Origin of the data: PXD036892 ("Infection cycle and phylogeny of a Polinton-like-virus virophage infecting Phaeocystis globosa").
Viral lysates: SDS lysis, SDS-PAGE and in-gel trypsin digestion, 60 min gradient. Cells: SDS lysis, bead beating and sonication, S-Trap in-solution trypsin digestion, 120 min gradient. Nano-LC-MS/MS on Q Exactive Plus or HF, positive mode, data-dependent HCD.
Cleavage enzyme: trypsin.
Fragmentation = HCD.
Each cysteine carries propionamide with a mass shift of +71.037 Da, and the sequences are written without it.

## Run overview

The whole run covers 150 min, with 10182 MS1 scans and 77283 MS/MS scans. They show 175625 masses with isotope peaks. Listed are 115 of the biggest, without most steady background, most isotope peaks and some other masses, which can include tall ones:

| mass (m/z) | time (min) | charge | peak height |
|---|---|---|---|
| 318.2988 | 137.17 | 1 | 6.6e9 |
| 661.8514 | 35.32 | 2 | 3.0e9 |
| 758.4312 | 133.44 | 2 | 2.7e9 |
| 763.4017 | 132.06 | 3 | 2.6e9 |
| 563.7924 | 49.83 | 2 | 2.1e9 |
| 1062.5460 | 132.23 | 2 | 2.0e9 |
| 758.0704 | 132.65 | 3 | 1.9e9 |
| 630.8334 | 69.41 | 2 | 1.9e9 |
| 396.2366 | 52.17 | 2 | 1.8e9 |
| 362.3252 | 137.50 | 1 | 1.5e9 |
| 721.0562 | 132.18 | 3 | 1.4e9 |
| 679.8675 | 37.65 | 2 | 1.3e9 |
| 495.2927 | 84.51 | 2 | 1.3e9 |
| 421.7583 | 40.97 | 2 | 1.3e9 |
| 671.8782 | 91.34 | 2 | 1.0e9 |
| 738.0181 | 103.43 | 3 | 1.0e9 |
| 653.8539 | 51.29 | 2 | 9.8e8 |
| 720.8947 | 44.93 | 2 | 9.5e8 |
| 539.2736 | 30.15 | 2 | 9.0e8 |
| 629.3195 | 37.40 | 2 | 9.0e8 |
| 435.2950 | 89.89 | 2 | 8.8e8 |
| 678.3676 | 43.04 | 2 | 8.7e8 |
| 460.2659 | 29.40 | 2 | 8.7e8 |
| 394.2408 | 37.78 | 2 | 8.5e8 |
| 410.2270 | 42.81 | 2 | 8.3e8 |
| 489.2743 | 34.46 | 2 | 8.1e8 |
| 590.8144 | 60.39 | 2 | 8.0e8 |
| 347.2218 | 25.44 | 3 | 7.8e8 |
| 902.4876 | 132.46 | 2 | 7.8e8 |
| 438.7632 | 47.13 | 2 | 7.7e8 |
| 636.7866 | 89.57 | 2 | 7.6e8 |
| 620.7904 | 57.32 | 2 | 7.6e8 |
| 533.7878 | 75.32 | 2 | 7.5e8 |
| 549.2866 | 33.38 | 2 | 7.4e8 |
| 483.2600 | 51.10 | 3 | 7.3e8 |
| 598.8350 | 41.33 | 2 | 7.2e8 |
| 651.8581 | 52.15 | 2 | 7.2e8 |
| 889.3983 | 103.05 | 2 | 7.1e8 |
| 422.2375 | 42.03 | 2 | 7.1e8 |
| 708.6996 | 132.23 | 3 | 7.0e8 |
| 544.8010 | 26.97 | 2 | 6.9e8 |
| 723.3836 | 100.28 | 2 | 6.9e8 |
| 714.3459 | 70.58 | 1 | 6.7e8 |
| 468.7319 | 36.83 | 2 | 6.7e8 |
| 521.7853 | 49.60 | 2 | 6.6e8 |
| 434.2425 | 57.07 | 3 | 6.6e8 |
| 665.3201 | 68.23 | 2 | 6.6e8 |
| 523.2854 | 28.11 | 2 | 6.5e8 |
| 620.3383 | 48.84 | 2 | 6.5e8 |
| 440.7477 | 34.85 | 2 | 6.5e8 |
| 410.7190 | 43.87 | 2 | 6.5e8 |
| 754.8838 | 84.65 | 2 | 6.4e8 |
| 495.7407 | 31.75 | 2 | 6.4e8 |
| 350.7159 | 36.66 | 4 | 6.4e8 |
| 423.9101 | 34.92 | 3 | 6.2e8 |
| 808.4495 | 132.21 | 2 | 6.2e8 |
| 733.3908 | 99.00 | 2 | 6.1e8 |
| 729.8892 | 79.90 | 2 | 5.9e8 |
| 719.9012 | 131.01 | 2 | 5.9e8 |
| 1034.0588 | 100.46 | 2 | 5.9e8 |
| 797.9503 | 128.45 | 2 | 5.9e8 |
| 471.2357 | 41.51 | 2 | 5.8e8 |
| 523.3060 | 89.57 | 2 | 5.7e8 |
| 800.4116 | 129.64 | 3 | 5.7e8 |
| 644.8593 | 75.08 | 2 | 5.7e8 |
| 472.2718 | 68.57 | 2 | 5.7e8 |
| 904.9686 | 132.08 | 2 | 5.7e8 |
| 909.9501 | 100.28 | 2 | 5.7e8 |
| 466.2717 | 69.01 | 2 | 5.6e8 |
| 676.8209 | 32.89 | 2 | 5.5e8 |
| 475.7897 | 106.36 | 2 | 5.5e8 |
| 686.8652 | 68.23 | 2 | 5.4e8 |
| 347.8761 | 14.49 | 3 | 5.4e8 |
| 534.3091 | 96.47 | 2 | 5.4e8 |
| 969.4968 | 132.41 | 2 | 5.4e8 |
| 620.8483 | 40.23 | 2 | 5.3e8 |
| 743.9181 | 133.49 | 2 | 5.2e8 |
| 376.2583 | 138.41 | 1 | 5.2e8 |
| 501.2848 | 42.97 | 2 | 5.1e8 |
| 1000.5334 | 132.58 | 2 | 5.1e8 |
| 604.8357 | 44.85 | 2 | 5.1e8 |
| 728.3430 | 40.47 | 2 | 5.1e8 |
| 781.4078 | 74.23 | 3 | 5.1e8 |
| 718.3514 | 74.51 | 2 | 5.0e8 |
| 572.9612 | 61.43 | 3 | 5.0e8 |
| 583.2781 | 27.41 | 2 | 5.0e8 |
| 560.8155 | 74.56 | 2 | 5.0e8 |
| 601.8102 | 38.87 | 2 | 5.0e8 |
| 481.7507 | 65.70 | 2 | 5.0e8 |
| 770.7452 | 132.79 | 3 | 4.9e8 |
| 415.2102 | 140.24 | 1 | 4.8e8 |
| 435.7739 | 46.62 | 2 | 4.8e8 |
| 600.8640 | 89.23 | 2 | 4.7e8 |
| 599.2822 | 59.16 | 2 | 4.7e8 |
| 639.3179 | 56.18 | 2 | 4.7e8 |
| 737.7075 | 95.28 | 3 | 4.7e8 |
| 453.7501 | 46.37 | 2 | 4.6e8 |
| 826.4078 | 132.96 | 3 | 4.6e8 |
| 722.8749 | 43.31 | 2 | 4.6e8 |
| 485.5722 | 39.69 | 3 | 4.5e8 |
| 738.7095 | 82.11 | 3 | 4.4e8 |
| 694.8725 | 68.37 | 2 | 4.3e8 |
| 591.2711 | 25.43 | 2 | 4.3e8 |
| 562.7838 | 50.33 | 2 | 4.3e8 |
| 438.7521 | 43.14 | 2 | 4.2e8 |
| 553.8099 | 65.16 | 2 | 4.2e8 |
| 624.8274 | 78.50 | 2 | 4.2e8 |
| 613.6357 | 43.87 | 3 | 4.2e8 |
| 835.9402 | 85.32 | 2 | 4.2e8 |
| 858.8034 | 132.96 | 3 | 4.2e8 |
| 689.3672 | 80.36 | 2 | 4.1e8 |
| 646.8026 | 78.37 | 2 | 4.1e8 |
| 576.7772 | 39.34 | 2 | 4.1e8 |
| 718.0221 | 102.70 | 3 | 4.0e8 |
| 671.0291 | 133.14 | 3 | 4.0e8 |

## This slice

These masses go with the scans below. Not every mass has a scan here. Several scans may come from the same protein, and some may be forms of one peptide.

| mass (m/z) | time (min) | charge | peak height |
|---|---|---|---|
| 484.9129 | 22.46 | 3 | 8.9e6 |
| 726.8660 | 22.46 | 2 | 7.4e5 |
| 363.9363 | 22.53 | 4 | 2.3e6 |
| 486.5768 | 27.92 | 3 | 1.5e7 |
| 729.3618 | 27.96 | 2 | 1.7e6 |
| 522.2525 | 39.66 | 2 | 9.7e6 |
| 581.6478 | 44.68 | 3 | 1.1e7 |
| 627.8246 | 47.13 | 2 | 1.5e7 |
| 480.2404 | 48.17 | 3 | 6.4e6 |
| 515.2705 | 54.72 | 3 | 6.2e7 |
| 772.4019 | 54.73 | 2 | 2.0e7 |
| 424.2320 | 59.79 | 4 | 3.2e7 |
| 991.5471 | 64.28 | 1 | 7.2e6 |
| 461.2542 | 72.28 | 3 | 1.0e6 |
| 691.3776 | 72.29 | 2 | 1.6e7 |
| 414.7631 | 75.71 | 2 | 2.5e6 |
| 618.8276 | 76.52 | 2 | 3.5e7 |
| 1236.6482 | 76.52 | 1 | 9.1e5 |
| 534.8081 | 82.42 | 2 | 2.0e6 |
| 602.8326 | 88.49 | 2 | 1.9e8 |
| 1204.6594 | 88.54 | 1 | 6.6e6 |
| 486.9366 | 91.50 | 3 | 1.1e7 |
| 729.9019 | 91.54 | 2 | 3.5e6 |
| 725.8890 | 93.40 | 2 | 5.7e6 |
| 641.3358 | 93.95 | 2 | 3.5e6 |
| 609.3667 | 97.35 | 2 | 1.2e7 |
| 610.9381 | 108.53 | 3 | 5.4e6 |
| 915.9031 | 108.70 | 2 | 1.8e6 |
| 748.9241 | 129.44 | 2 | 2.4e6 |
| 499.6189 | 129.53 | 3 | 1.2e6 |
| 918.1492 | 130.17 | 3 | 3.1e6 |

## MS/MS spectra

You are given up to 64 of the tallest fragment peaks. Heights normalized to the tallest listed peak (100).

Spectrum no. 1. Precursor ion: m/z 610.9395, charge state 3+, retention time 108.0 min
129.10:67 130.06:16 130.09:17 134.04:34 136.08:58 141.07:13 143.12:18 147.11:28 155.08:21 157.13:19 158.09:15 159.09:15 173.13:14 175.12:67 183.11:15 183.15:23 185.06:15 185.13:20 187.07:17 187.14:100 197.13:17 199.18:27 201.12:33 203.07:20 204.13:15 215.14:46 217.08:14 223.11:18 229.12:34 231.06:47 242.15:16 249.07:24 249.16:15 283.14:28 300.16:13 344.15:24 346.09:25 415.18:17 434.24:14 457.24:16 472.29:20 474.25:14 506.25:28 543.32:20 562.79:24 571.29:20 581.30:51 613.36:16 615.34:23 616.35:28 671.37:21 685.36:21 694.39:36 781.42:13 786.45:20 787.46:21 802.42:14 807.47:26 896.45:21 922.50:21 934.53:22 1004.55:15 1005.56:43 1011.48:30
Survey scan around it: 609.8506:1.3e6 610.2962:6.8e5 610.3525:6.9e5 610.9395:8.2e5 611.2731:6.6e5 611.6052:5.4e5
Best candidate: KRGDNPLDDLLDDDDD
Reliability: 90%
Protein: EF-hand domain-containing protein (PANT1444_LOCUS20961, A0A7S0I581, Phaeocystis antarctica)
Explained peaks: y1 (134.04) | y2 (249.07) | b5 (571.29) | b7 (781.42) | b8 (896.45) | b9 (1011.48) | b9 2+ (506.25) | b10 2+ (562.79) | y2-H2O (231.06) | y3-H2O (346.09)

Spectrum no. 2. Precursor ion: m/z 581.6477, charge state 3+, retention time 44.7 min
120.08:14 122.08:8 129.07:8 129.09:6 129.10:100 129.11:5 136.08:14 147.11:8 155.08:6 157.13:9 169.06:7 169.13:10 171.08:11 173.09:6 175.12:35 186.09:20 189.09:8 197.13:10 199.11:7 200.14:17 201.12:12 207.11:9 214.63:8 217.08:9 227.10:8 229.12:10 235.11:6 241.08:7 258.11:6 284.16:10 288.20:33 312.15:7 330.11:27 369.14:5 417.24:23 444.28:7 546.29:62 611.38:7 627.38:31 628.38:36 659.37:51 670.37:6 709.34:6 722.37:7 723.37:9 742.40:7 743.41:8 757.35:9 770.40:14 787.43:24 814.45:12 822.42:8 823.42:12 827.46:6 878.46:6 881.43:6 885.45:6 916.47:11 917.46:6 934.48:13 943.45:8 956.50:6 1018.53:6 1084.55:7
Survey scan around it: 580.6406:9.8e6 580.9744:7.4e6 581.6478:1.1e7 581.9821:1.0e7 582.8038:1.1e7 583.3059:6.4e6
Best candidate: AKKP(ox)GLSEEQIEEIR
Reliability: 65%
Protein: EF-hand domain-containing protein (PANT1444_LOCUS20961, A0A7S0I581, Phaeocystis antarctica), if the peptide is right
Explained peaks: y1 (175.12) | y2 (288.20) | y3 (417.24) | y4 (546.29) | y5 (659.37) | y6 (787.43) | y7 (916.47) | b2 (200.14) | b6 (611.38) | b8 (827.46) | b9 (956.50) | b10 (1084.55) | y6-NH3 (770.40) | internal P(ox)GL (284.16) | immonium R (129.11)

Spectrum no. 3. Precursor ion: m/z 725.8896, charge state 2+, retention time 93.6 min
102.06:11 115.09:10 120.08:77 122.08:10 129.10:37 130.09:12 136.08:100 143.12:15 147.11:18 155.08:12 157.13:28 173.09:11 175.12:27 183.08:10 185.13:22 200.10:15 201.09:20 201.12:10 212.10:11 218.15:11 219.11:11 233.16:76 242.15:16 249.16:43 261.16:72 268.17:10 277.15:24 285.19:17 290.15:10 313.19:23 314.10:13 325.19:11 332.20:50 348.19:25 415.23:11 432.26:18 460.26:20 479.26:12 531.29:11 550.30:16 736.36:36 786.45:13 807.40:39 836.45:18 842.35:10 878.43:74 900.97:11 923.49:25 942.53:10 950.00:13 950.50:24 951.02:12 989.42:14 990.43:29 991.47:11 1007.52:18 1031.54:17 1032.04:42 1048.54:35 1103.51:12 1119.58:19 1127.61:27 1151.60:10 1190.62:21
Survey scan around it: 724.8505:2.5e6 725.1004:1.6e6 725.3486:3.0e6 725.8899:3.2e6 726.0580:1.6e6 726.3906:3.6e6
Best candidate: LFAAGIAAGEANFAK
Reliability: 99%
Protein: AMP-dependent synthetase/ligase domain-containing protein (PANT1444_LOCUS4077, A0A7S0E5H2, Phaeocystis antarctica)
Explained peaks: y1 (147.11) | y2 (218.15) | y4 (479.26) | y5 (550.30) | y7 (736.36) | y8 (807.40) | y9 (878.43) | y11 (1048.54) | y12 (1119.58) | y13 (1190.62) | b2 (261.16) | b3 (332.20) | b5 (460.26) | y1-H2O (129.10) | y1-NH3 (130.09) | y2-NH3 (201.12) | y3-NH3 (348.19) | a2 (233.16) | a5 (432.26) | internal IA-CO (157.13) | internal EA-CO (173.09) | internal EA-H2O (183.08) | internal IA (185.13) | internal AAG (200.10) | internal EA (201.09) | internal FA (219.11) | internal AGI (242.15) | internal FAA (290.15) | internal AAGI (313.19) | immonium E (102.06) | immonium F (120.08)

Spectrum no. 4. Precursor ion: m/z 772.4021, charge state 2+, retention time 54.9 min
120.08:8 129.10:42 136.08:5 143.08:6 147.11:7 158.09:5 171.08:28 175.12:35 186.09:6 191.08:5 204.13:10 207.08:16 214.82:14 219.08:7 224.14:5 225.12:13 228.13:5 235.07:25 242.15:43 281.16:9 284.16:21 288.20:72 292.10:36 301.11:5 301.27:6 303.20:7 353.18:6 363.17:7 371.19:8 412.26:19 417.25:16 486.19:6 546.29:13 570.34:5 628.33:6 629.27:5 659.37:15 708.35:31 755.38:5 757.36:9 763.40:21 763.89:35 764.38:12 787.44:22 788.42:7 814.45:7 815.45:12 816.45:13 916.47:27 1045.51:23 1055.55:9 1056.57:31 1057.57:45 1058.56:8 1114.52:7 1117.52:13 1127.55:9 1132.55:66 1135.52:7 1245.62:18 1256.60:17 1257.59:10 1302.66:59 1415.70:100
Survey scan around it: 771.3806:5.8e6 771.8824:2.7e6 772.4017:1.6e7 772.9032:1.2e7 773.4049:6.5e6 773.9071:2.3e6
Best candidate: KP(ox)GLSEEQIEEIR
Reliability: 90%
Protein: EF-hand domain-containing protein (PANT1444_LOCUS20961, A0A7S0I581, Phaeocystis antarctica)
Explained peaks: y1 (175.12) | y2 (288.20) | y3 (417.25) | y4 (546.29) | y5 (659.37) | y6 (787.44) | y7 (916.47) | y8 (1045.51) | y9 (1132.55) | y10 (1245.62) | y11 (1302.66) | y12 (1415.70) | y12 2+ (708.35) | b2 (242.15) | b4 (412.26) | b6 (628.33) | b7 (757.36) | b10 (1127.55) | b11 (1256.60) | y1-NH3 (158.09) | y9-H2O (1114.52) | b2-H2O (224.14) | b2-NH3 (225.12) | b3-H2O (281.16) | precursor-H2O 2+ (763.40) | precursor-NH3 2+ (763.89) | internal P(ox)G-CO (143.08) | internal P(ox)G (171.08) | internal P(ox)GL (284.16) | internal EQI-H2O (353.18) | internal EQI (371.19) | internal P(ox)GLSEE (629.27)

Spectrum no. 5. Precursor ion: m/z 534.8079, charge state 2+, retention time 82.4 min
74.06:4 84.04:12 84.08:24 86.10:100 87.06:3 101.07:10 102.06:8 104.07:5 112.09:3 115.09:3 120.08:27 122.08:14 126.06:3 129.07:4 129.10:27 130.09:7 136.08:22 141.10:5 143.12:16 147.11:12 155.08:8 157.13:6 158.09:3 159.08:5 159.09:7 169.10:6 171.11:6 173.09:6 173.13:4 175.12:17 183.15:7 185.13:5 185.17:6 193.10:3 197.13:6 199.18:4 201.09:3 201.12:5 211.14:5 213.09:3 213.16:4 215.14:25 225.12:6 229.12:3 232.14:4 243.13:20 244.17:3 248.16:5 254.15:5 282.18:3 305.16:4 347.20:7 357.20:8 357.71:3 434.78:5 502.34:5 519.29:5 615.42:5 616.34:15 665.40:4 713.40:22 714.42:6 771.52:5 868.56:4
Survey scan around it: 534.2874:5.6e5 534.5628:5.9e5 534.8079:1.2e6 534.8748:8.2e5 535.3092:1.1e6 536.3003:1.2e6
Best candidate: ELLPPPFQK
Reliability: 80%
Protein: Uncharacterized protein (PANT1444_LOCUS2481, A0A7S0E131, Phaeocystis antarctica), if the peptide is right
Explained peaks: y1 (147.11) | y4 (519.29) | y5 (616.34) | y6 (713.40) | y6 2+ (357.20) | b2 (243.13) | y1-H2O (129.10) | y1-NH3 (130.09) | b2-H2O (225.12) | a1 (102.06) | a2 (215.14) | internal LP-CO (183.15) | internal LP (211.14) | immonium E-H2O (84.04) | immonium K-NH3 (84.08) | immonium L/I (86.10) | immonium Q (101.07) | immonium F (120.08)

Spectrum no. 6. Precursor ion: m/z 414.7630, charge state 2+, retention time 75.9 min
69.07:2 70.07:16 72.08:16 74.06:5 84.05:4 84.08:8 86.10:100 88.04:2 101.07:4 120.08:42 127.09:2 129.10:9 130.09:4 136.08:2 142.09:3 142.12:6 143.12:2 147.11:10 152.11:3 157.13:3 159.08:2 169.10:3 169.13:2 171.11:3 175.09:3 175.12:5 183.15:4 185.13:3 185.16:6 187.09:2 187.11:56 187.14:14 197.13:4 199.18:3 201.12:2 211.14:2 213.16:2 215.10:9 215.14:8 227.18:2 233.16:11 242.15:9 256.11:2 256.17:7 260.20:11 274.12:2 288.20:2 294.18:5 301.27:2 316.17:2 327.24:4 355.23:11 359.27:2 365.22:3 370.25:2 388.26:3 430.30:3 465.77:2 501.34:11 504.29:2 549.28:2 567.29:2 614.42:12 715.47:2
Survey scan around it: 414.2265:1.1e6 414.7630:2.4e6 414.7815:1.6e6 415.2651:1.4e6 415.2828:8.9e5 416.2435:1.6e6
Best candidate: DVLAAVLK
Reliability: 99%
Protein: AMP-dependent synthetase/ligase domain-containing protein (PANT1444_LOCUS4077, A0A7S0E5H2, Phaeocystis antarctica)
Explained peaks: y1 (147.11) | y2 (260.20) | y3 (359.27) | y4 (430.30) | y5 (501.34) | y6 (614.42) | b2 (215.10) | y1-H2O (129.10) | y1-NH3 (130.09) | a1 (88.04) | a2 (187.11) | internal AV-CO (143.12) | internal LA-CO (157.13) | internal AV (171.11) | internal LA (185.13) | internal VL-CO (185.16) | internal VL (213.16) | internal AAV (242.15) | internal LAA (256.17) | internal VLAA (355.23) | immonium V (72.08) | immonium K-NH3 (84.08) | immonium L/I (86.10)

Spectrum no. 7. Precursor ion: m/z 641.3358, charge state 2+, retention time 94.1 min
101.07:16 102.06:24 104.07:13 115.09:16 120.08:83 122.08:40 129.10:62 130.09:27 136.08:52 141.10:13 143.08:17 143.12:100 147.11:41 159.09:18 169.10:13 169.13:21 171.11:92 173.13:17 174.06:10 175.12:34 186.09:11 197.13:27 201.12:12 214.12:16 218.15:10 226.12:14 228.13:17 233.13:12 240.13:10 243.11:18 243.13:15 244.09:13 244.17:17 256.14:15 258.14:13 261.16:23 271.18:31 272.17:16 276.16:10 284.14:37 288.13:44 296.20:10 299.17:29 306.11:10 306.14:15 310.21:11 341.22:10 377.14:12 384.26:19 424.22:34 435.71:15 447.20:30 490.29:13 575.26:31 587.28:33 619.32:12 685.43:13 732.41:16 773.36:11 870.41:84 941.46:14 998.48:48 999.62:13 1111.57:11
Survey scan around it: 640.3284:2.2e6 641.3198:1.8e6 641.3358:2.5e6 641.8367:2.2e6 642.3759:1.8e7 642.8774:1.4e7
Best candidate: GIIGAPW(ox)FYNK
Reliability: 50%
Protein: AMP-dependent synthetase/ligase domain-containing protein (PANT1444_LOCUS4077, A0A7S0E5H2, Phaeocystis antarctica), if the peptide is right
Explained peaks: y1 (147.11) | y2 (261.16) | y3 (424.22) | y5 (773.36) | y6 (870.41) | y6 2+ (435.71) | y7 (941.46) | y8 (998.48) | y9 (1111.57) | b2 (171.11) | b4 (341.22) | y1-H2O (129.10) | y1-NH3 (130.09) | a2 (143.12) | internal AP-CO (141.10) | internal AP (169.10) | internal GAP (226.12) | internal PW(ox)F (447.20) | immonium F (120.08) | immonium Y (136.08) | immonium W (159.09)

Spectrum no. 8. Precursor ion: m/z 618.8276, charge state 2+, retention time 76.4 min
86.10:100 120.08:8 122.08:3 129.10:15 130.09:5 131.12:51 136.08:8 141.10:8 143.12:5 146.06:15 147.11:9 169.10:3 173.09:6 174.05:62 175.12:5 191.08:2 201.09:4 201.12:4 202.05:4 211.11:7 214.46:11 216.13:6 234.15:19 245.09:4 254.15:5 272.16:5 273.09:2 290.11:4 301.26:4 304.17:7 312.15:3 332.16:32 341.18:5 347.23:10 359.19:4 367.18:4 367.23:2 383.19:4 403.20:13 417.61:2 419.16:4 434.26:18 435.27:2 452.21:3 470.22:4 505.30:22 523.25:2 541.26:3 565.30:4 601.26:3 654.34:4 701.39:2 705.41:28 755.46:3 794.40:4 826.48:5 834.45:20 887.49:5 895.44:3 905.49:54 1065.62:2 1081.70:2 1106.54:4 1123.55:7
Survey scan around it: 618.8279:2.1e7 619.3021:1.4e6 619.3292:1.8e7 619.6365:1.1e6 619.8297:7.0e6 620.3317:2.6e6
Best candidate: LW(diox)AESIASISK
Reliability: 90%
Protein: Uncharacterized protein (PANT1444_LOCUS1867, A0A7S0DZ93, Phaeocystis antarctica)
Explained peaks: y1 (147.11) | y2 (234.15) | y3 (347.23) | y4 (434.26) | y5 (505.30) | y7 (705.41) | y8 (834.45) | y9 (905.49) | y10 (1123.55) | b2 (332.16) | b3 (403.20) | y1-H2O (129.10) | y1-NH3 (130.09) | y2-H2O (216.13) | y9-H2O (887.49) | y10-NH3 (1106.54) | b5-H2O (601.26) | a2 (304.17) | internal AE-CO (173.09) | internal AE (201.09) | internal SI (201.12) | internal SIA-H2O (254.15) | internal SIA (272.16) | internal W(diox)A (290.11) | internal SIAS (359.19) | internal W(diox)AE (419.16) | immonium L/I (86.10)

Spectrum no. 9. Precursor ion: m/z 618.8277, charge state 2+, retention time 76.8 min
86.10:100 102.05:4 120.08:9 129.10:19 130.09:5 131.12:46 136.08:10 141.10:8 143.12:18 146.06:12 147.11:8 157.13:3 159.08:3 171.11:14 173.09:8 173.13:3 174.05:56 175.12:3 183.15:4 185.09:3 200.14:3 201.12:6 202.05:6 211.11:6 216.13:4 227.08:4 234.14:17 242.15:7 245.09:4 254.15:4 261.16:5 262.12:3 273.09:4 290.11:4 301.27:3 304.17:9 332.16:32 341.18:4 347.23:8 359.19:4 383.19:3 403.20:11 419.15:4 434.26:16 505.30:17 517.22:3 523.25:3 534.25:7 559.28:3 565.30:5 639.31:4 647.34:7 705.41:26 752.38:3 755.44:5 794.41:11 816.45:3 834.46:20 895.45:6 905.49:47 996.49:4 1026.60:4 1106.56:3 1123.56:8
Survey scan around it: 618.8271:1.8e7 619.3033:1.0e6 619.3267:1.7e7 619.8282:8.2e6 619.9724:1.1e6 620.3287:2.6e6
The same precursor as scan 8 and at about the same time. Shared peaks include scan 8's y2, y3, y4, y5, y7, y8, y9 and y10.
Best candidate: LW(diox)AESIASISK
Reliability: 90%
Protein: Uncharacterized protein (PANT1444_LOCUS1867, A0A7S0DZ93, Phaeocystis antarctica)
Explained peaks: y1 (147.11) | y2 (234.14) | y3 (347.23) | y4 (434.26) | y5 (505.30) | y7 (705.41) | y8 (834.46) | y9 (905.49) | y10 (1123.56) | b2 (332.16) | b3 (403.20) | y1-H2O (129.10) | y1-NH3 (130.09) | y2-H2O (216.13) | y8-H2O (816.45) | a2 (304.17) | internal AS (159.08) | internal SI-CO (173.13) | internal SI (201.12) | internal W(diox)A-CO (262.12) | internal W(diox)A (290.11) | internal SIAS (359.19) | internal W(diox)AE (419.15) | immonium L/I (86.10) | immonium E (102.05)

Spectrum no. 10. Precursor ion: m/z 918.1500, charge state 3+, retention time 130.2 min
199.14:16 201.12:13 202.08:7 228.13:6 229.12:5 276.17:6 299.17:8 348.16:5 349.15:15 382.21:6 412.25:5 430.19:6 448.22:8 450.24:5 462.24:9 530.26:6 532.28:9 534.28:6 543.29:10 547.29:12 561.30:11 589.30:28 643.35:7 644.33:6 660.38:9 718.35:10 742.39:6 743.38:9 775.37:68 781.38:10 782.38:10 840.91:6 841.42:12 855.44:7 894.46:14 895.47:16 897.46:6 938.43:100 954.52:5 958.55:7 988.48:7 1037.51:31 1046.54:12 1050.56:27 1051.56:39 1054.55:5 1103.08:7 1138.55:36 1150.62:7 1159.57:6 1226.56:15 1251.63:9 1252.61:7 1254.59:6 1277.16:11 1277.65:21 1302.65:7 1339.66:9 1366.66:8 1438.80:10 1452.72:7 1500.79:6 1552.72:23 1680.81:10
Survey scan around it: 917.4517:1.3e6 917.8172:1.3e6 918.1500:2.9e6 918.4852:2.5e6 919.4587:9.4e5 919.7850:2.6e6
Best candidate: VVSNFIVQAIKGEDITVYGEGQQTR with an M+1 precursor
Reliability: 99%
Protein: NAD-dependent epimerase/dehydratase domain-containing protein (PANT1444_LOCUS9660, A0A7S0EJQ0, Phaeocystis antarctica)
Explained peaks: y2 (276.17) | y4 (532.28) | y5 (589.30) | y6 (718.35) | y7 (775.37) | y8 (938.43) | y9 (1037.51) | y10 (1138.55) | y11 (1251.63) | y12 (1366.66) | y14 (1552.72) | y15 (1680.81) | y15 2+ (840.91) | y16 2+ (897.46) | y19 2+ (1046.54) | y20 2+ (1103.08) | y23 2+ (1277.16) | b2 (199.14) | b5 (547.29) | b6 (660.38) | b9 (958.55) | b14 (1500.79) | y18-NH3 2+ (988.48) | b4-H2O (382.21) | b5-NH3 (530.26) | b6-NH3 (643.35) | b14-NH3 2+ (742.39) | internal TV (201.12) | internal SN (202.08) | internal VQ (228.13) | internal DI (229.12) | internal VQA (299.17) | internal SNF (349.15) | internal IVQA (412.25) | internal KGED (430.19) | internal VSNF (448.22) | internal SNFI (462.24) | y23 2+ isotope (1277.65)

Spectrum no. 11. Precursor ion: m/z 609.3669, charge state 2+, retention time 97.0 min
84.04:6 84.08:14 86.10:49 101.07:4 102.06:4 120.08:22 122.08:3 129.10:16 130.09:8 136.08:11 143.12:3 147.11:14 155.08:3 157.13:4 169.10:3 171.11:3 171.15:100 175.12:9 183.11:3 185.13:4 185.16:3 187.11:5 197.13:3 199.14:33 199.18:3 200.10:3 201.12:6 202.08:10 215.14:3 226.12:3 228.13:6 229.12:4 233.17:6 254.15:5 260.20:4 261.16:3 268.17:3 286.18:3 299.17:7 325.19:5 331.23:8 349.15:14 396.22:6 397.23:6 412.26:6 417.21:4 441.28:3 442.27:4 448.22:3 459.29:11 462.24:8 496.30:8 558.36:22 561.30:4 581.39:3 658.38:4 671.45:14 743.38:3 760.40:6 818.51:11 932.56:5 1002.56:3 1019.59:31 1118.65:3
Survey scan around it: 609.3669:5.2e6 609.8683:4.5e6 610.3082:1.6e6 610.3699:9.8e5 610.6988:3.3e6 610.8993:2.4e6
Best candidate: VVSNFIVQAIK
Reliability: 99%
Protein: NAD-dependent epimerase/dehydratase domain-containing protein (PANT1444_LOCUS9660, A0A7S0EJQ0, Phaeocystis antarctica)
Explained peaks: y1 (147.11) | y2 (260.20) | y3 (331.23) | y4 (459.29) | y5 (558.36) | y6 (671.45) | y7 (818.51) | y8 (932.56) | y9 (1019.59) | y10 (1118.65) | b2 (199.14) | b3 (286.18) | y1-H2O (129.10) | y1-NH3 (130.09) | y4-H2O (441.28) | y4-NH3 (442.27) | y9-NH3 (1002.56) | b3-H2O (268.17) | a2 (171.15) | internal AI-CO (157.13) | internal VS-H2O (169.10) | internal AI (185.13) | internal VS (187.11) | internal QA (200.10) | internal SN (202.08) | internal VQ (228.13) | internal FI-CO (233.17) | internal FI (261.16) | internal VQA (299.17) | internal SNF (349.15) | internal IVQA (412.26) | internal VSNF (448.22) | internal SNFI (462.24) | immonium Q-NH3 (84.04) | immonium K-NH3 (84.08) | immonium L/I (86.10) | immonium Q (101.07) | immonium F (120.08)

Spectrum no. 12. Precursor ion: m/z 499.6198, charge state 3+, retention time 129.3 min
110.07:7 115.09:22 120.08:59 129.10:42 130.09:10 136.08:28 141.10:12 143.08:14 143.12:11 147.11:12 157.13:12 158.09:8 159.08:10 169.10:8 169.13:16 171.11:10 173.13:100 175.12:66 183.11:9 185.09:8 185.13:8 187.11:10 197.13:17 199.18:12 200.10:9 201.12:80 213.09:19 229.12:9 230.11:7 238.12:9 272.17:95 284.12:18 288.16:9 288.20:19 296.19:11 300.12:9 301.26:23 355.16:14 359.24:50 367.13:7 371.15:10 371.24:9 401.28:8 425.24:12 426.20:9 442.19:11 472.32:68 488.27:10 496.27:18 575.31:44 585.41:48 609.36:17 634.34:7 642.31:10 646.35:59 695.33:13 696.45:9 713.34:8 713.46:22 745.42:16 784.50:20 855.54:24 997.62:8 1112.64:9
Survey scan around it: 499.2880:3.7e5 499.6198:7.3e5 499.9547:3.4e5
Best candidate: SLSPDAAAAQLLALR
Reliability: 99%
Protein: Uncharacterized protein (PANT1444_LOCUS2481, A0A7S0E131, Phaeocystis antarctica)
Explained peaks: y1 (175.12) | y2 (288.20) | y3 (359.24) | y4 (472.32) | y5 (585.41) | y6 (713.46) | y7 (784.50) | y8 (855.54) | y10 (997.62) | y11 (1112.64) | b2 (201.12) | b3 (288.16) | b7 (642.31) | b8 (713.34) | y1-NH3 (158.09) | y6-NH3 (696.45) | b2-H2O (183.11) | b8-H2O (695.33) | a2 (173.13) | internal AA-CO (115.09) | internal AA (143.08) | internal LA-CO (157.13) | internal SP (185.09) | internal LA (185.13) | internal AQ (200.10) | internal PD (213.09) | internal PDA (284.12) | internal SPD (300.12) | internal PDAA (355.16) | internal SPDA (371.15) | internal PDAAA (426.20)

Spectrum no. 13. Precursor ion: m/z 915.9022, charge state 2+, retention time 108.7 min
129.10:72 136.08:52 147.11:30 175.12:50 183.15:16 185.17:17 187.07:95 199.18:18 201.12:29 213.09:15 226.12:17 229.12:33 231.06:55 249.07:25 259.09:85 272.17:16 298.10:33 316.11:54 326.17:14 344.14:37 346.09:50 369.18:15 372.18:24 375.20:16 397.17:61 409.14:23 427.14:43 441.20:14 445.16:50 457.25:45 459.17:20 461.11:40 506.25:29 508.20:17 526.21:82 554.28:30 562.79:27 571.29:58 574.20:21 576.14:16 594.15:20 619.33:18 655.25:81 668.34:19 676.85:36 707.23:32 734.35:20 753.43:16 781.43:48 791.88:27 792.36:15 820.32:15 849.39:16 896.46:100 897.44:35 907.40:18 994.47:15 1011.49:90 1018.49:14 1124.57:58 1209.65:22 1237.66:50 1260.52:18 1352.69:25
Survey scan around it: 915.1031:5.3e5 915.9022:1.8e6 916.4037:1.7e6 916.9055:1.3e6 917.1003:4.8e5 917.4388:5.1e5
The same neutral mass as scan 1, at another charge. Shared peaks include that scan's b5, b7, b8, b9, b9 2+, b10 2+ and y2.
Best candidate: KRGDNPLDDLLDDDDD
Reliability: 99%
Protein: EF-hand domain-containing protein (PANT1444_LOCUS20961, A0A7S0I581, Phaeocystis antarctica)
Explained peaks: y2 (249.07) | y5 (594.15) | y6 (707.23) | y7 (820.32) | y11 (1260.52) | b4 (457.25) | b5 (571.29) | b6 (668.34) | b7 (781.43) | b8 (896.46) | b9 (1011.49) | b9 2+ (506.25) | b10 (1124.57) | b10 2+ (562.79) | b11 (1237.66) | b11 2+ (619.33) | b12 (1352.69) | b12 2+ (676.85) | b13 2+ (734.35) | b14 2+ (791.88) | b15 2+ (849.39) | y2-H2O (231.06) | y3-H2O (346.09) | y4-H2O (461.11) | y5-H2O (576.14) | b5-NH3 (554.28) | b9-NH3 (994.47) | a7 (753.43) | a11 (1209.65) | precursor-NH3 2+ (907.40) | internal LD-CO (201.12) | internal LD (229.12) | internal PLD (326.17) | internal LDD (344.14) | internal LDDD (459.17)

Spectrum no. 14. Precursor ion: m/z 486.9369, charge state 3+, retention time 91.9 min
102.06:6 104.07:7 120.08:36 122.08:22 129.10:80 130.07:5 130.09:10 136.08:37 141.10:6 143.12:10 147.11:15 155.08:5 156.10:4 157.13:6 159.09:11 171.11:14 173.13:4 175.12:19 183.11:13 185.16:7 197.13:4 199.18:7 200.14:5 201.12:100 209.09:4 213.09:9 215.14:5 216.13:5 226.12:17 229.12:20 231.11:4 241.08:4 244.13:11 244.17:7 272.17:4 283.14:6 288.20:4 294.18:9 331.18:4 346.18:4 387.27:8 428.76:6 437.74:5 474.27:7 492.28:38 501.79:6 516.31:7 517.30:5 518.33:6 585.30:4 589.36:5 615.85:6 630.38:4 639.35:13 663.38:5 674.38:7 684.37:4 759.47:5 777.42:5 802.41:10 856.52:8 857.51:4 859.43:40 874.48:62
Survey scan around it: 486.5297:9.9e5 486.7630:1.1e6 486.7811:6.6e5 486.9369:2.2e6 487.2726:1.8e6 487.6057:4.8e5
Best candidate: DLLDKPNFEVIR
Reliability: 99%
Protein: NAD-dependent epimerase/dehydratase domain-containing protein (PANT1444_LOCUS9660, A0A7S0EJQ0, Phaeocystis antarctica)
Explained peaks: y1 (175.12) | y2 (288.20) | y3 (387.27) | y4 (516.31) | y5 (663.38) | y6 (777.42) | y7 (874.48) | y7 2+ (437.74) | y8 2+ (501.79) | y10 2+ (615.85) | b2 (229.12) | a2 (201.12) | immonium E (102.06) | immonium F (120.08)
Probable second peptide in the scan: IGYFPTFK, charge 2, m/z 486.76; its peaks: y1 (147.11) | b2 (171.11) | y2 (294.18) | y4 (492.28) | y5 (639.35) | y6 (802.41) | y7 (859.43)

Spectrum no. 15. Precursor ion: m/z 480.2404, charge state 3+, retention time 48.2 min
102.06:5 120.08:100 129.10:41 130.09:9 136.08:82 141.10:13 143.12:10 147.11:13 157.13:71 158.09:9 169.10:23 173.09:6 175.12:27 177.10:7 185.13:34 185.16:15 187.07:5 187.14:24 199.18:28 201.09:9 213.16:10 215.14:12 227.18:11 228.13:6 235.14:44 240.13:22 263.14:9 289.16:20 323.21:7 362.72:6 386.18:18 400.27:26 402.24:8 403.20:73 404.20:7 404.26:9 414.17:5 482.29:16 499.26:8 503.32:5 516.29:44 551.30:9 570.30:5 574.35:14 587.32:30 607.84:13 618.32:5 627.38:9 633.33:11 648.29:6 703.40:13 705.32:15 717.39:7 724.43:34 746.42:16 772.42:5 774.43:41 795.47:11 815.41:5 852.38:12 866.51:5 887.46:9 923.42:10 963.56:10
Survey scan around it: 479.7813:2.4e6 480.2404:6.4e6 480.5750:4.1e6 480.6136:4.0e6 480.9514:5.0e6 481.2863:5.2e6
Best candidate: FKGEDAGFAINGGR
Reliability: 98%
Protein: Uncharacterized protein (PANT1444_LOCUS1867, A0A7S0DZ93, Phaeocystis antarctica)
Explained peaks: y1 (175.12) | y3 (289.16) | y4 (403.20) | y5 (516.29) | y6 (587.32) | b7 (705.32) | b8 (852.38) | b9 (923.42) | y1-NH3 (158.09) | y4-NH3 (386.18) | y5-NH3 (499.26) | y6-NH3 (570.30) | immonium E (102.06) | immonium F (120.08)

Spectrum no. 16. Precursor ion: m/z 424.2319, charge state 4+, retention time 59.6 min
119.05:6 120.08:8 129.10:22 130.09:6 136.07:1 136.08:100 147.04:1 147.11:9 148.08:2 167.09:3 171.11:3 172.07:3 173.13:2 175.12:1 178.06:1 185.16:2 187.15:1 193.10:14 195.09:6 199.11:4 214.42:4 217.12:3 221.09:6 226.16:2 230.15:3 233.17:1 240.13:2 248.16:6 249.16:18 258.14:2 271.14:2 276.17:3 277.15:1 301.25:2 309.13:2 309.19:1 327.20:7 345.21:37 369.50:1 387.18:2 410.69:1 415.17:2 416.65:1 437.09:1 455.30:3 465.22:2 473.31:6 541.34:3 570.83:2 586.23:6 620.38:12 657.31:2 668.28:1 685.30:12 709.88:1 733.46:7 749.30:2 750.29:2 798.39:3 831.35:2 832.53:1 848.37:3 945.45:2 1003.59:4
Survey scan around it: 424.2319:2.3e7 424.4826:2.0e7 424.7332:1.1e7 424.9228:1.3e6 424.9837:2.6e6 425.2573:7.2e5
Best candidate: LYGYGHGNVLFKPTK
Reliability: 99%
Protein: Uncharacterized protein (PANT1444_LOCUS1867, A0A7S0DZ93, Phaeocystis antarctica)
Explained peaks: y1 (147.11) | y2 (248.16) | y3 (345.21) | y4 (473.31) | y5 (620.38) | y6 (733.46) | y7 (832.53) | y9 (1003.59) | y10 2+ (570.83) | b2 (277.15) | y1-H2O (129.10) | y1-NH3 (130.09) | y2-H2O (230.15) | y3-H2O (327.20) | y4-H2O (455.30) | a2 (249.16) | internal GH-CO (167.09) | internal PT-CO (171.11) | internal GN (172.07) | internal YG-CO (193.10) | internal GH (195.09) | internal PT (199.11) | internal YG (221.09) | internal KP (226.16) | internal GNV (271.14) | internal FK (276.17) | internal HGN (309.13) | internal GYGH (415.17) | immonium F (120.08) | immonium Y (136.08)

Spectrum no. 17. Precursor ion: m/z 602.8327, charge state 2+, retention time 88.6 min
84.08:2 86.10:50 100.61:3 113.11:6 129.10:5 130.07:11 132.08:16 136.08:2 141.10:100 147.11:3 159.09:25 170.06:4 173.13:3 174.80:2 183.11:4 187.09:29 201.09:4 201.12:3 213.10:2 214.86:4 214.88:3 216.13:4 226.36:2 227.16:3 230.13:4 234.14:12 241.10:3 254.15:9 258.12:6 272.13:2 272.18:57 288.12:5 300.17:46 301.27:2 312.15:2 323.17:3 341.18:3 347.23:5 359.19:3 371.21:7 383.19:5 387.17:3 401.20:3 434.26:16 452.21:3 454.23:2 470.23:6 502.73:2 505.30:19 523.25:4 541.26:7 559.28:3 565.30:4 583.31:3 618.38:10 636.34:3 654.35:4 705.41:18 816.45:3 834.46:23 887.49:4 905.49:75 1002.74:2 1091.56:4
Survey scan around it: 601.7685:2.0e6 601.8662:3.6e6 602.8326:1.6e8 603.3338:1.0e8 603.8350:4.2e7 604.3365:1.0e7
Compared with scan 8, this peptide measures about 31.99 Da lighter. Recurring here: that scan's y1, y2, y3, y4, y5, y7, y8 and y9. Moved by the same mass: that scan's b2 to 300.17, b3 to 371.21.
Best candidate: LWAESIASISK
Reliability: 99%
Protein: Uncharacterized protein (PANT1444_LOCUS1867, A0A7S0DZ93, Phaeocystis antarctica)
Explained peaks: y1 (147.11) | y2 (234.14) | y3 (347.23) | y4 (434.26) | y5 (505.30) | y6 (618.38) | y7 (705.41) | y8 (834.46) | y9 (905.49) | b2 (300.17) | b3 (371.21) | y1-H2O (129.10) | y2-H2O (216.13) | y9-H2O (887.49) | a2 (272.18) | internal SI-CO (173.13) | internal SI-H2O (183.11) | internal AE (201.09) | internal SI (201.12) | internal WA-CO (230.13) | internal WA (258.12) | internal AES (288.12) | internal SIAS (359.19) | internal WAE (387.17) | internal AESI (401.20) | immonium K-NH3 (84.08) | immonium L/I (86.10) | immonium W (159.09)

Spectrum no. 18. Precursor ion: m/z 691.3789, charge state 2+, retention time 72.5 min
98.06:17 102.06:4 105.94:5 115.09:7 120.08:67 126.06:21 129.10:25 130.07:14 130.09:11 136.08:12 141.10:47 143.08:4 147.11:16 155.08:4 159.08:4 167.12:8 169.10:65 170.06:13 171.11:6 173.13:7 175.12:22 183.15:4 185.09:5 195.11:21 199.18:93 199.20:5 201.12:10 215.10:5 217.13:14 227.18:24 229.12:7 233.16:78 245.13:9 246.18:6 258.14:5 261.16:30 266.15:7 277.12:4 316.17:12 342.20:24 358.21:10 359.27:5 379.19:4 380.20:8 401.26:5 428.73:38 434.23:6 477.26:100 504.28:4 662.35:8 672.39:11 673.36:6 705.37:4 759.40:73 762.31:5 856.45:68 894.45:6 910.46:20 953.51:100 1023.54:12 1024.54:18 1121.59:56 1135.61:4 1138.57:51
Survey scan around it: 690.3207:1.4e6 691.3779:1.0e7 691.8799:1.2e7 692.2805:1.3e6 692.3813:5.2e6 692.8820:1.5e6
Best candidate: FIPAPPPSALSER
Reliability: 99%
Protein: Uncharacterized protein (PANT1444_LOCUS8737, A0A7S0HG43, Phaeocystis antarctica)
Explained peaks: y1 (175.12) | y4 (504.28) | y6 (662.35) | y7 (759.40) | y7 2+ (380.20) | y8 (856.45) | y8 2+ (428.73) | y9 (953.51) | y9 2+ (477.26) | y10 (1024.54) | y11 (1121.59) | b2 (261.16) | b3 (358.21) | a2 (233.16) | internal PA-CO (141.10) | internal SA (159.08) | internal PP-CO (167.12) | internal PA (169.10) | internal LS-CO (173.13) | internal PS (185.09) | internal PP (195.11) | internal LS (201.12) | internal PAP (266.15) | immonium E (102.06) | immonium F (120.08)

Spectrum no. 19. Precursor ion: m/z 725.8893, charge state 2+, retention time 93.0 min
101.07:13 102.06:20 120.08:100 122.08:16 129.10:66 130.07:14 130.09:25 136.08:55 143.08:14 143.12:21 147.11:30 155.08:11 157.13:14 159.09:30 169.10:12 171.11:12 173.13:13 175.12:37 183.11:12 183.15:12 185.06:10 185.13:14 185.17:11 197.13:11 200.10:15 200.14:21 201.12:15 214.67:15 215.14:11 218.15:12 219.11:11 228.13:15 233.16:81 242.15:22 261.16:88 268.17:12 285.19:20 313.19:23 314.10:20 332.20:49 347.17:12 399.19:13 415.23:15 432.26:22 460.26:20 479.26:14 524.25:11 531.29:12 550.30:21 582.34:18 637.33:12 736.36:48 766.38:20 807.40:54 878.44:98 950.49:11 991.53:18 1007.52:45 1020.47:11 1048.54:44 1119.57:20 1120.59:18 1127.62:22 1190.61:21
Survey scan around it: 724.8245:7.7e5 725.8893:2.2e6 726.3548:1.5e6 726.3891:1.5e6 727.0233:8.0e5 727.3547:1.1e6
The same precursor as scan 3. The peaks in common include scan 3's y4, y5, y7, y8, y9, y11, y12 and y13.
Best candidate: LFAAGIAAGEANFAK
Reliability: 99%
Protein: AMP-dependent synthetase/ligase domain-containing protein (PANT1444_LOCUS4077, A0A7S0E5H2, Phaeocystis antarctica)
Explained peaks: y1 (147.11) | y2 (218.15) | y4 (479.26) | y5 (550.30) | y7 (736.36) | y8 (807.40) | y9 (878.44) | y10 (991.53) | y11 (1048.54) | y12 (1119.57) | y13 (1190.61) | b2 (261.16) | b3 (332.20) | b5 (460.26) | y1-H2O (129.10) | y1-NH3 (130.09) | y2-H2O (200.14) | y2-NH3 (201.12) | a2 (233.16) | a5 (432.26) | internal AA (143.08) | internal GI-CO (143.12) | internal IA-CO (157.13) | internal GI (171.11) | internal IA (185.13) | internal AAG (200.10) | internal FA (219.11) | internal AGI (242.15) | internal AAGI (313.19) | internal FAAG (347.17) | immonium E (102.06) | immonium F (120.08)

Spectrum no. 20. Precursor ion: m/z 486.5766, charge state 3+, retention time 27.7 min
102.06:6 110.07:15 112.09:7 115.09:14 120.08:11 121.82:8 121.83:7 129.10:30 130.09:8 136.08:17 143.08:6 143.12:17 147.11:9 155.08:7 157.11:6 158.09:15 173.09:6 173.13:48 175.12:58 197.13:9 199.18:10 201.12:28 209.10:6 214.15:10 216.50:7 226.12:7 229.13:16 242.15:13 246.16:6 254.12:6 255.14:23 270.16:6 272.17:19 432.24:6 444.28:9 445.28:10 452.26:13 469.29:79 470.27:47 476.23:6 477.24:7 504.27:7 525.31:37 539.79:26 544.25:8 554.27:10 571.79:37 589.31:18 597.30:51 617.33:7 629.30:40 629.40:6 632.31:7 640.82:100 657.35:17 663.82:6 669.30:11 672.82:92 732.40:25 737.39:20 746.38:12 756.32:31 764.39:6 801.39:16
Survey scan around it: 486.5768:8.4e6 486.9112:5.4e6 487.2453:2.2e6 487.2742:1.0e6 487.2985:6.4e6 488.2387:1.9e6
Best candidate: ISDANRPDIGM(ox)PR
Reliability: 99%
Protein: AMP-dependent synthetase/ligase domain-containing protein (PANT1444_LOCUS4077, A0A7S0E5H2, Phaeocystis antarctica)
Explained peaks: y1 (175.12) | y2 (272.17) | y4 (476.23) | y5 (589.31) | y7 (801.39) | y10 2+ (571.79) | y11 2+ (629.30) | y12 2+ (672.82) | b2 (201.12) | y1-H2O (157.11) | y1-NH3 (158.09) | y2-NH3 (255.14) | y5-CH4SO (525.31) | y7-CH4SO (737.39) | y10-CH4SO 2+ (539.79) | y11-CH4SO 2+ (597.30) | y12-CH4SO 2+ (640.82) | y12-H2O 2+ (663.82) | a2 (173.13) | immonium R-NH3 (112.09)

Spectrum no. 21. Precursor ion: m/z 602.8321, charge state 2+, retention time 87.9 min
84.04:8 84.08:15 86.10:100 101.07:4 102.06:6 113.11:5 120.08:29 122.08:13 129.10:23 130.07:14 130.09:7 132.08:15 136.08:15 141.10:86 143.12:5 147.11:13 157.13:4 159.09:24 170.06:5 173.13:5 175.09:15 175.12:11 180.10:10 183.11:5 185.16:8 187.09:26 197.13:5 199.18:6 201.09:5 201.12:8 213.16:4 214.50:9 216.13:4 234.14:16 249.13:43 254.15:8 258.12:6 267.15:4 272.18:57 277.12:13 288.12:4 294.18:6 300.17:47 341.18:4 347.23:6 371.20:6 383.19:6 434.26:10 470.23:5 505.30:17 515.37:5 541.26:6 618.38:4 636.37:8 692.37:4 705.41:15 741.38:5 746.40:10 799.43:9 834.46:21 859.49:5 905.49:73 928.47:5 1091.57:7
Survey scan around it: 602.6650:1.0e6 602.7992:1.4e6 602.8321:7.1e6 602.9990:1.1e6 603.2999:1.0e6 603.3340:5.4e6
The same precursor as scan 17. Shared peaks include scan 17's y2, y3, y4, y5, y6, y7, y8 and y9.
Best candidate: LWAESIASISK
Reliability: 99%
Protein: Uncharacterized protein (PANT1444_LOCUS1867, A0A7S0DZ93, Phaeocystis antarctica)
Explained peaks: y1 (147.11) | y2 (234.14) | y3 (347.23) | y4 (434.26) | y5 (505.30) | y6 (618.38) | y7 (705.41) | y8 (834.46) | y9 (905.49) | y10 (1091.57) | b2 (300.17) | b3 (371.20) | y1-H2O (129.10) | y1-NH3 (130.09) | y2-H2O (216.13) | a2 (272.18) | internal SI-CO (173.13) | internal SI-H2O (183.11) | internal AE (201.09) | internal SI (201.12) | internal WA (258.12) | internal AES (288.12) | immonium E-H2O (84.04) | immonium K-NH3 (84.08) | immonium L/I (86.10) | immonium E (102.06) | immonium W (159.09)

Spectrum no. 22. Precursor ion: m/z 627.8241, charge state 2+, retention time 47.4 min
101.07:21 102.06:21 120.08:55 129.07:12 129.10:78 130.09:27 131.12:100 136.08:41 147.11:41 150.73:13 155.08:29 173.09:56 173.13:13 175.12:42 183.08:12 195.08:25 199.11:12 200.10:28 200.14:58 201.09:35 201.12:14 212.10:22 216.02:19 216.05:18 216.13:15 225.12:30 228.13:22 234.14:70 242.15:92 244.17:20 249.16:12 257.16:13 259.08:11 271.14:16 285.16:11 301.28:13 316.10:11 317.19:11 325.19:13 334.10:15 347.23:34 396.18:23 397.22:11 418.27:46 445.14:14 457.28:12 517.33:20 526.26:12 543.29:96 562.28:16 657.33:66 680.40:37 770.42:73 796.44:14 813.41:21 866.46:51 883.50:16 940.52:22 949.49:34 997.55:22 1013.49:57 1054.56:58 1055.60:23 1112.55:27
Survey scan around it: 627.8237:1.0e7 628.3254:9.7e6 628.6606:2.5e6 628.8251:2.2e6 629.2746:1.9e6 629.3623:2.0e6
Best candidate: LQM(ox)GEYVALSK
Reliability: 99%
Protein: AMP-dependent synthetase/ligase domain-containing protein (PANT1444_LOCUS4077, A0A7S0E5H2, Phaeocystis antarctica)
Explained peaks: y1 (147.11) | y2 (234.14) | y3 (347.23) | y4 (418.27) | y5 (517.33) | y6 (680.40) | y8 (866.46) | y9 (1013.49) | b2 (242.15) | y1-H2O (129.10) | y1-NH3 (130.09) | y2-H2O (216.13) | b2-NH3 (225.12) | b3-CH4SO (325.19) | internal M(ox)GE-H2O (316.10) | internal M(ox)GE (334.10) | immonium Q (101.07) | immonium E (102.06) | immonium Y (136.08)

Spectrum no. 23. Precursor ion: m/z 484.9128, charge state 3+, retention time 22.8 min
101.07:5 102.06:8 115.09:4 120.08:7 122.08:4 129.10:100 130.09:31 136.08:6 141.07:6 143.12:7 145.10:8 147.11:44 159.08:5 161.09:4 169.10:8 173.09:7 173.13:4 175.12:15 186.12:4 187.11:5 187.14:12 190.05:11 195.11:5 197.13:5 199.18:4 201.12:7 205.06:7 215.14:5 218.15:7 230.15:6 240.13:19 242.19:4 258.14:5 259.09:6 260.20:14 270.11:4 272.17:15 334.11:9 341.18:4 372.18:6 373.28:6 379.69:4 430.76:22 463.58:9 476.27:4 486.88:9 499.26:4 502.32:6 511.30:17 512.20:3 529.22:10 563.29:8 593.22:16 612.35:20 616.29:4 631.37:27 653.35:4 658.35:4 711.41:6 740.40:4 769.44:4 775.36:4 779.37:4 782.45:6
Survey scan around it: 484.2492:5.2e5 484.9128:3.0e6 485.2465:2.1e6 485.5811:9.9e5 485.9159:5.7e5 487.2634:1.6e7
Best candidate: M(diox)GEKDTKEEILK
Reliability: 85%
Protein: EF-hand domain-containing protein (PANT1444_LOCUS20961, A0A7S0I581, Phaeocystis antarctica)
Explained peaks: y1 (147.11) | y2 (260.20) | y3 (373.28) | y3 2+ (187.14) | y4 (502.32) | y5 (631.37) | y7 2+ (430.76) | b5 (593.22) | y1-H2O (129.10) | y1-NH3 (130.09) | y2-H2O (242.19) | internal EEI (372.18) | immonium E (102.06)

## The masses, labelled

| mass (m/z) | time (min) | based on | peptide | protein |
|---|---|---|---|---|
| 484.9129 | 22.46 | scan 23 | M(diox)GEKDTKEEILK | EF-hand domain-containing protein (A0A7S0I581) |
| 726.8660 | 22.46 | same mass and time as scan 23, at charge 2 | M(diox)GEKDTKEEILK | EF-hand domain-containing protein (A0A7S0I581) |
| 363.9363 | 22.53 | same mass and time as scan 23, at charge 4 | M(diox)GEKDTKEEILK | EF-hand domain-containing protein (A0A7S0I581) |
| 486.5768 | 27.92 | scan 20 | ISDANRPDIGM(ox)PR | AMP-dependent synthetase/ligase domain-containing protein (A0A7S0E5H2) |
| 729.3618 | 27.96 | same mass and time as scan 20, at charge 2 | ISDANRPDIGM(ox)PR | AMP-dependent synthetase/ligase domain-containing protein (A0A7S0E5H2) |
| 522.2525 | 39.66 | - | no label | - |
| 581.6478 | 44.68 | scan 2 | AKKP(ox)GLSEEQIEEIR (uncertain) | EF-hand domain-containing protein (A0A7S0I581), if the peptide is right |
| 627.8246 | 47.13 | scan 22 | LQM(ox)GEYVALSK | AMP-dependent synthetase/ligase domain-containing protein (A0A7S0E5H2) |
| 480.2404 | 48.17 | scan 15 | FKGEDAGFAINGGR | Uncharacterized protein (A0A7S0DZ93) |
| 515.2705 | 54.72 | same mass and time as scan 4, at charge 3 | KP(ox)GLSEEQIEEIR | EF-hand domain-containing protein (A0A7S0I581) |
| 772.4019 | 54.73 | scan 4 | KP(ox)GLSEEQIEEIR | EF-hand domain-containing protein (A0A7S0I581) |
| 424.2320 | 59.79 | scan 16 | LYGYGHGNVLFKPTK | Uncharacterized protein (A0A7S0DZ93) |
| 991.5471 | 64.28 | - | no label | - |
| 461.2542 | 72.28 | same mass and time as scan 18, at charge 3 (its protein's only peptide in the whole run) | FIPAPPPSALSER | Uncharacterized protein (A0A7S0HG43) (rests on one peptide) |
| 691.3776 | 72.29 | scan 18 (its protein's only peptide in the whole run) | FIPAPPPSALSER | Uncharacterized protein (A0A7S0HG43) (rests on one peptide) |
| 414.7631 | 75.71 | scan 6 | DVLAAVLK | AMP-dependent synthetase/ligase domain-containing protein (A0A7S0E5H2) |
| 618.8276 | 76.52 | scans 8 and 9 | LW(diox)AESIASISK | Uncharacterized protein (A0A7S0DZ93) |
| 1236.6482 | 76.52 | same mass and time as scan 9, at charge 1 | LW(diox)AESIASISK | Uncharacterized protein (A0A7S0DZ93) |
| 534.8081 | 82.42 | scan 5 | ELLPPPFQK (uncertain) | Uncharacterized protein (A0A7S0E131), if the peptide is right |
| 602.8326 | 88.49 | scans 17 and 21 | LWAESIASISK | Uncharacterized protein (A0A7S0DZ93) |
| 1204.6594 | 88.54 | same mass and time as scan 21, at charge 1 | LWAESIASISK | Uncharacterized protein (A0A7S0DZ93) |
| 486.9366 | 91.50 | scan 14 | DLLDKPNFEVIR | NAD-dependent epimerase/dehydratase domain-containing protein (A0A7S0EJQ0) |
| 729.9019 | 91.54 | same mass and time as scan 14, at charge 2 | DLLDKPNFEVIR | NAD-dependent epimerase/dehydratase domain-containing protein (A0A7S0EJQ0) |
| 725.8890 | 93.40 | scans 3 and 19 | LFAAGIAAGEANFAK | AMP-dependent synthetase/ligase domain-containing protein (A0A7S0E5H2) |
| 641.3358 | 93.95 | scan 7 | GIIGAPW(ox)FYNK (only a guess) | AMP-dependent synthetase/ligase domain-containing protein (A0A7S0E5H2), if the peptide is right |
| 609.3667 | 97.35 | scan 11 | VVSNFIVQAIK | NAD-dependent epimerase/dehydratase domain-containing protein (A0A7S0EJQ0) |
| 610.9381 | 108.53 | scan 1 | KRGDNPLDDLLDDDDD | EF-hand domain-containing protein (A0A7S0I581) |
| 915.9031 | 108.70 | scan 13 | KRGDNPLDDLLDDDDD | EF-hand domain-containing protein (A0A7S0I581) |
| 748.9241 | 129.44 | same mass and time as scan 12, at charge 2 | SLSPDAAAAQLLALR | Uncharacterized protein (A0A7S0E131) |
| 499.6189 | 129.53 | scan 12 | SLSPDAAAAQLLALR | Uncharacterized protein (A0A7S0E131) |
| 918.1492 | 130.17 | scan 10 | VVSNFIVQAIKGEDITVYGEGQQTR with an M+1 precursor | NAD-dependent epimerase/dehydratase domain-containing protein (A0A7S0EJQ0) |

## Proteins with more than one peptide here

- Scans 1, 4, 13 and 23: 3 peptides of EF-hand domain-containing protein (PANT1444_LOCUS20961, A0A7S0I581, Phaeocystis antarctica). These scans cover residues 22-34, 97-108 and 168-183 of its 183 residues. Scan 2 may belong here too.
- Scans 3, 6, 19, 20 and 22: 4 peptides of AMP-dependent synthetase/ligase domain-containing protein (PANT1444_LOCUS4077, A0A7S0E5H2, Phaeocystis antarctica). These scans cover residues 4-18, 116-128, 197-207 and 265-272 of its 330 residues. Scan 7 may belong here too.
- Scans 8, 9, 15, 16, 17 and 21: 3 peptides of Uncharacterized protein (PANT1444_LOCUS1867, A0A7S0DZ93, Phaeocystis antarctica). These scans cover residues 73-83, 102-116 and 144-157 of its 182 residues.
- Scans 10, 11 and 14: 3 peptides of NAD-dependent epimerase/dehydratase domain-containing protein (PANT1444_LOCUS9660, A0A7S0EJQ0, Phaeocystis antarctica). These scans cover residues 65-76 and 207-231 of its 359 residues.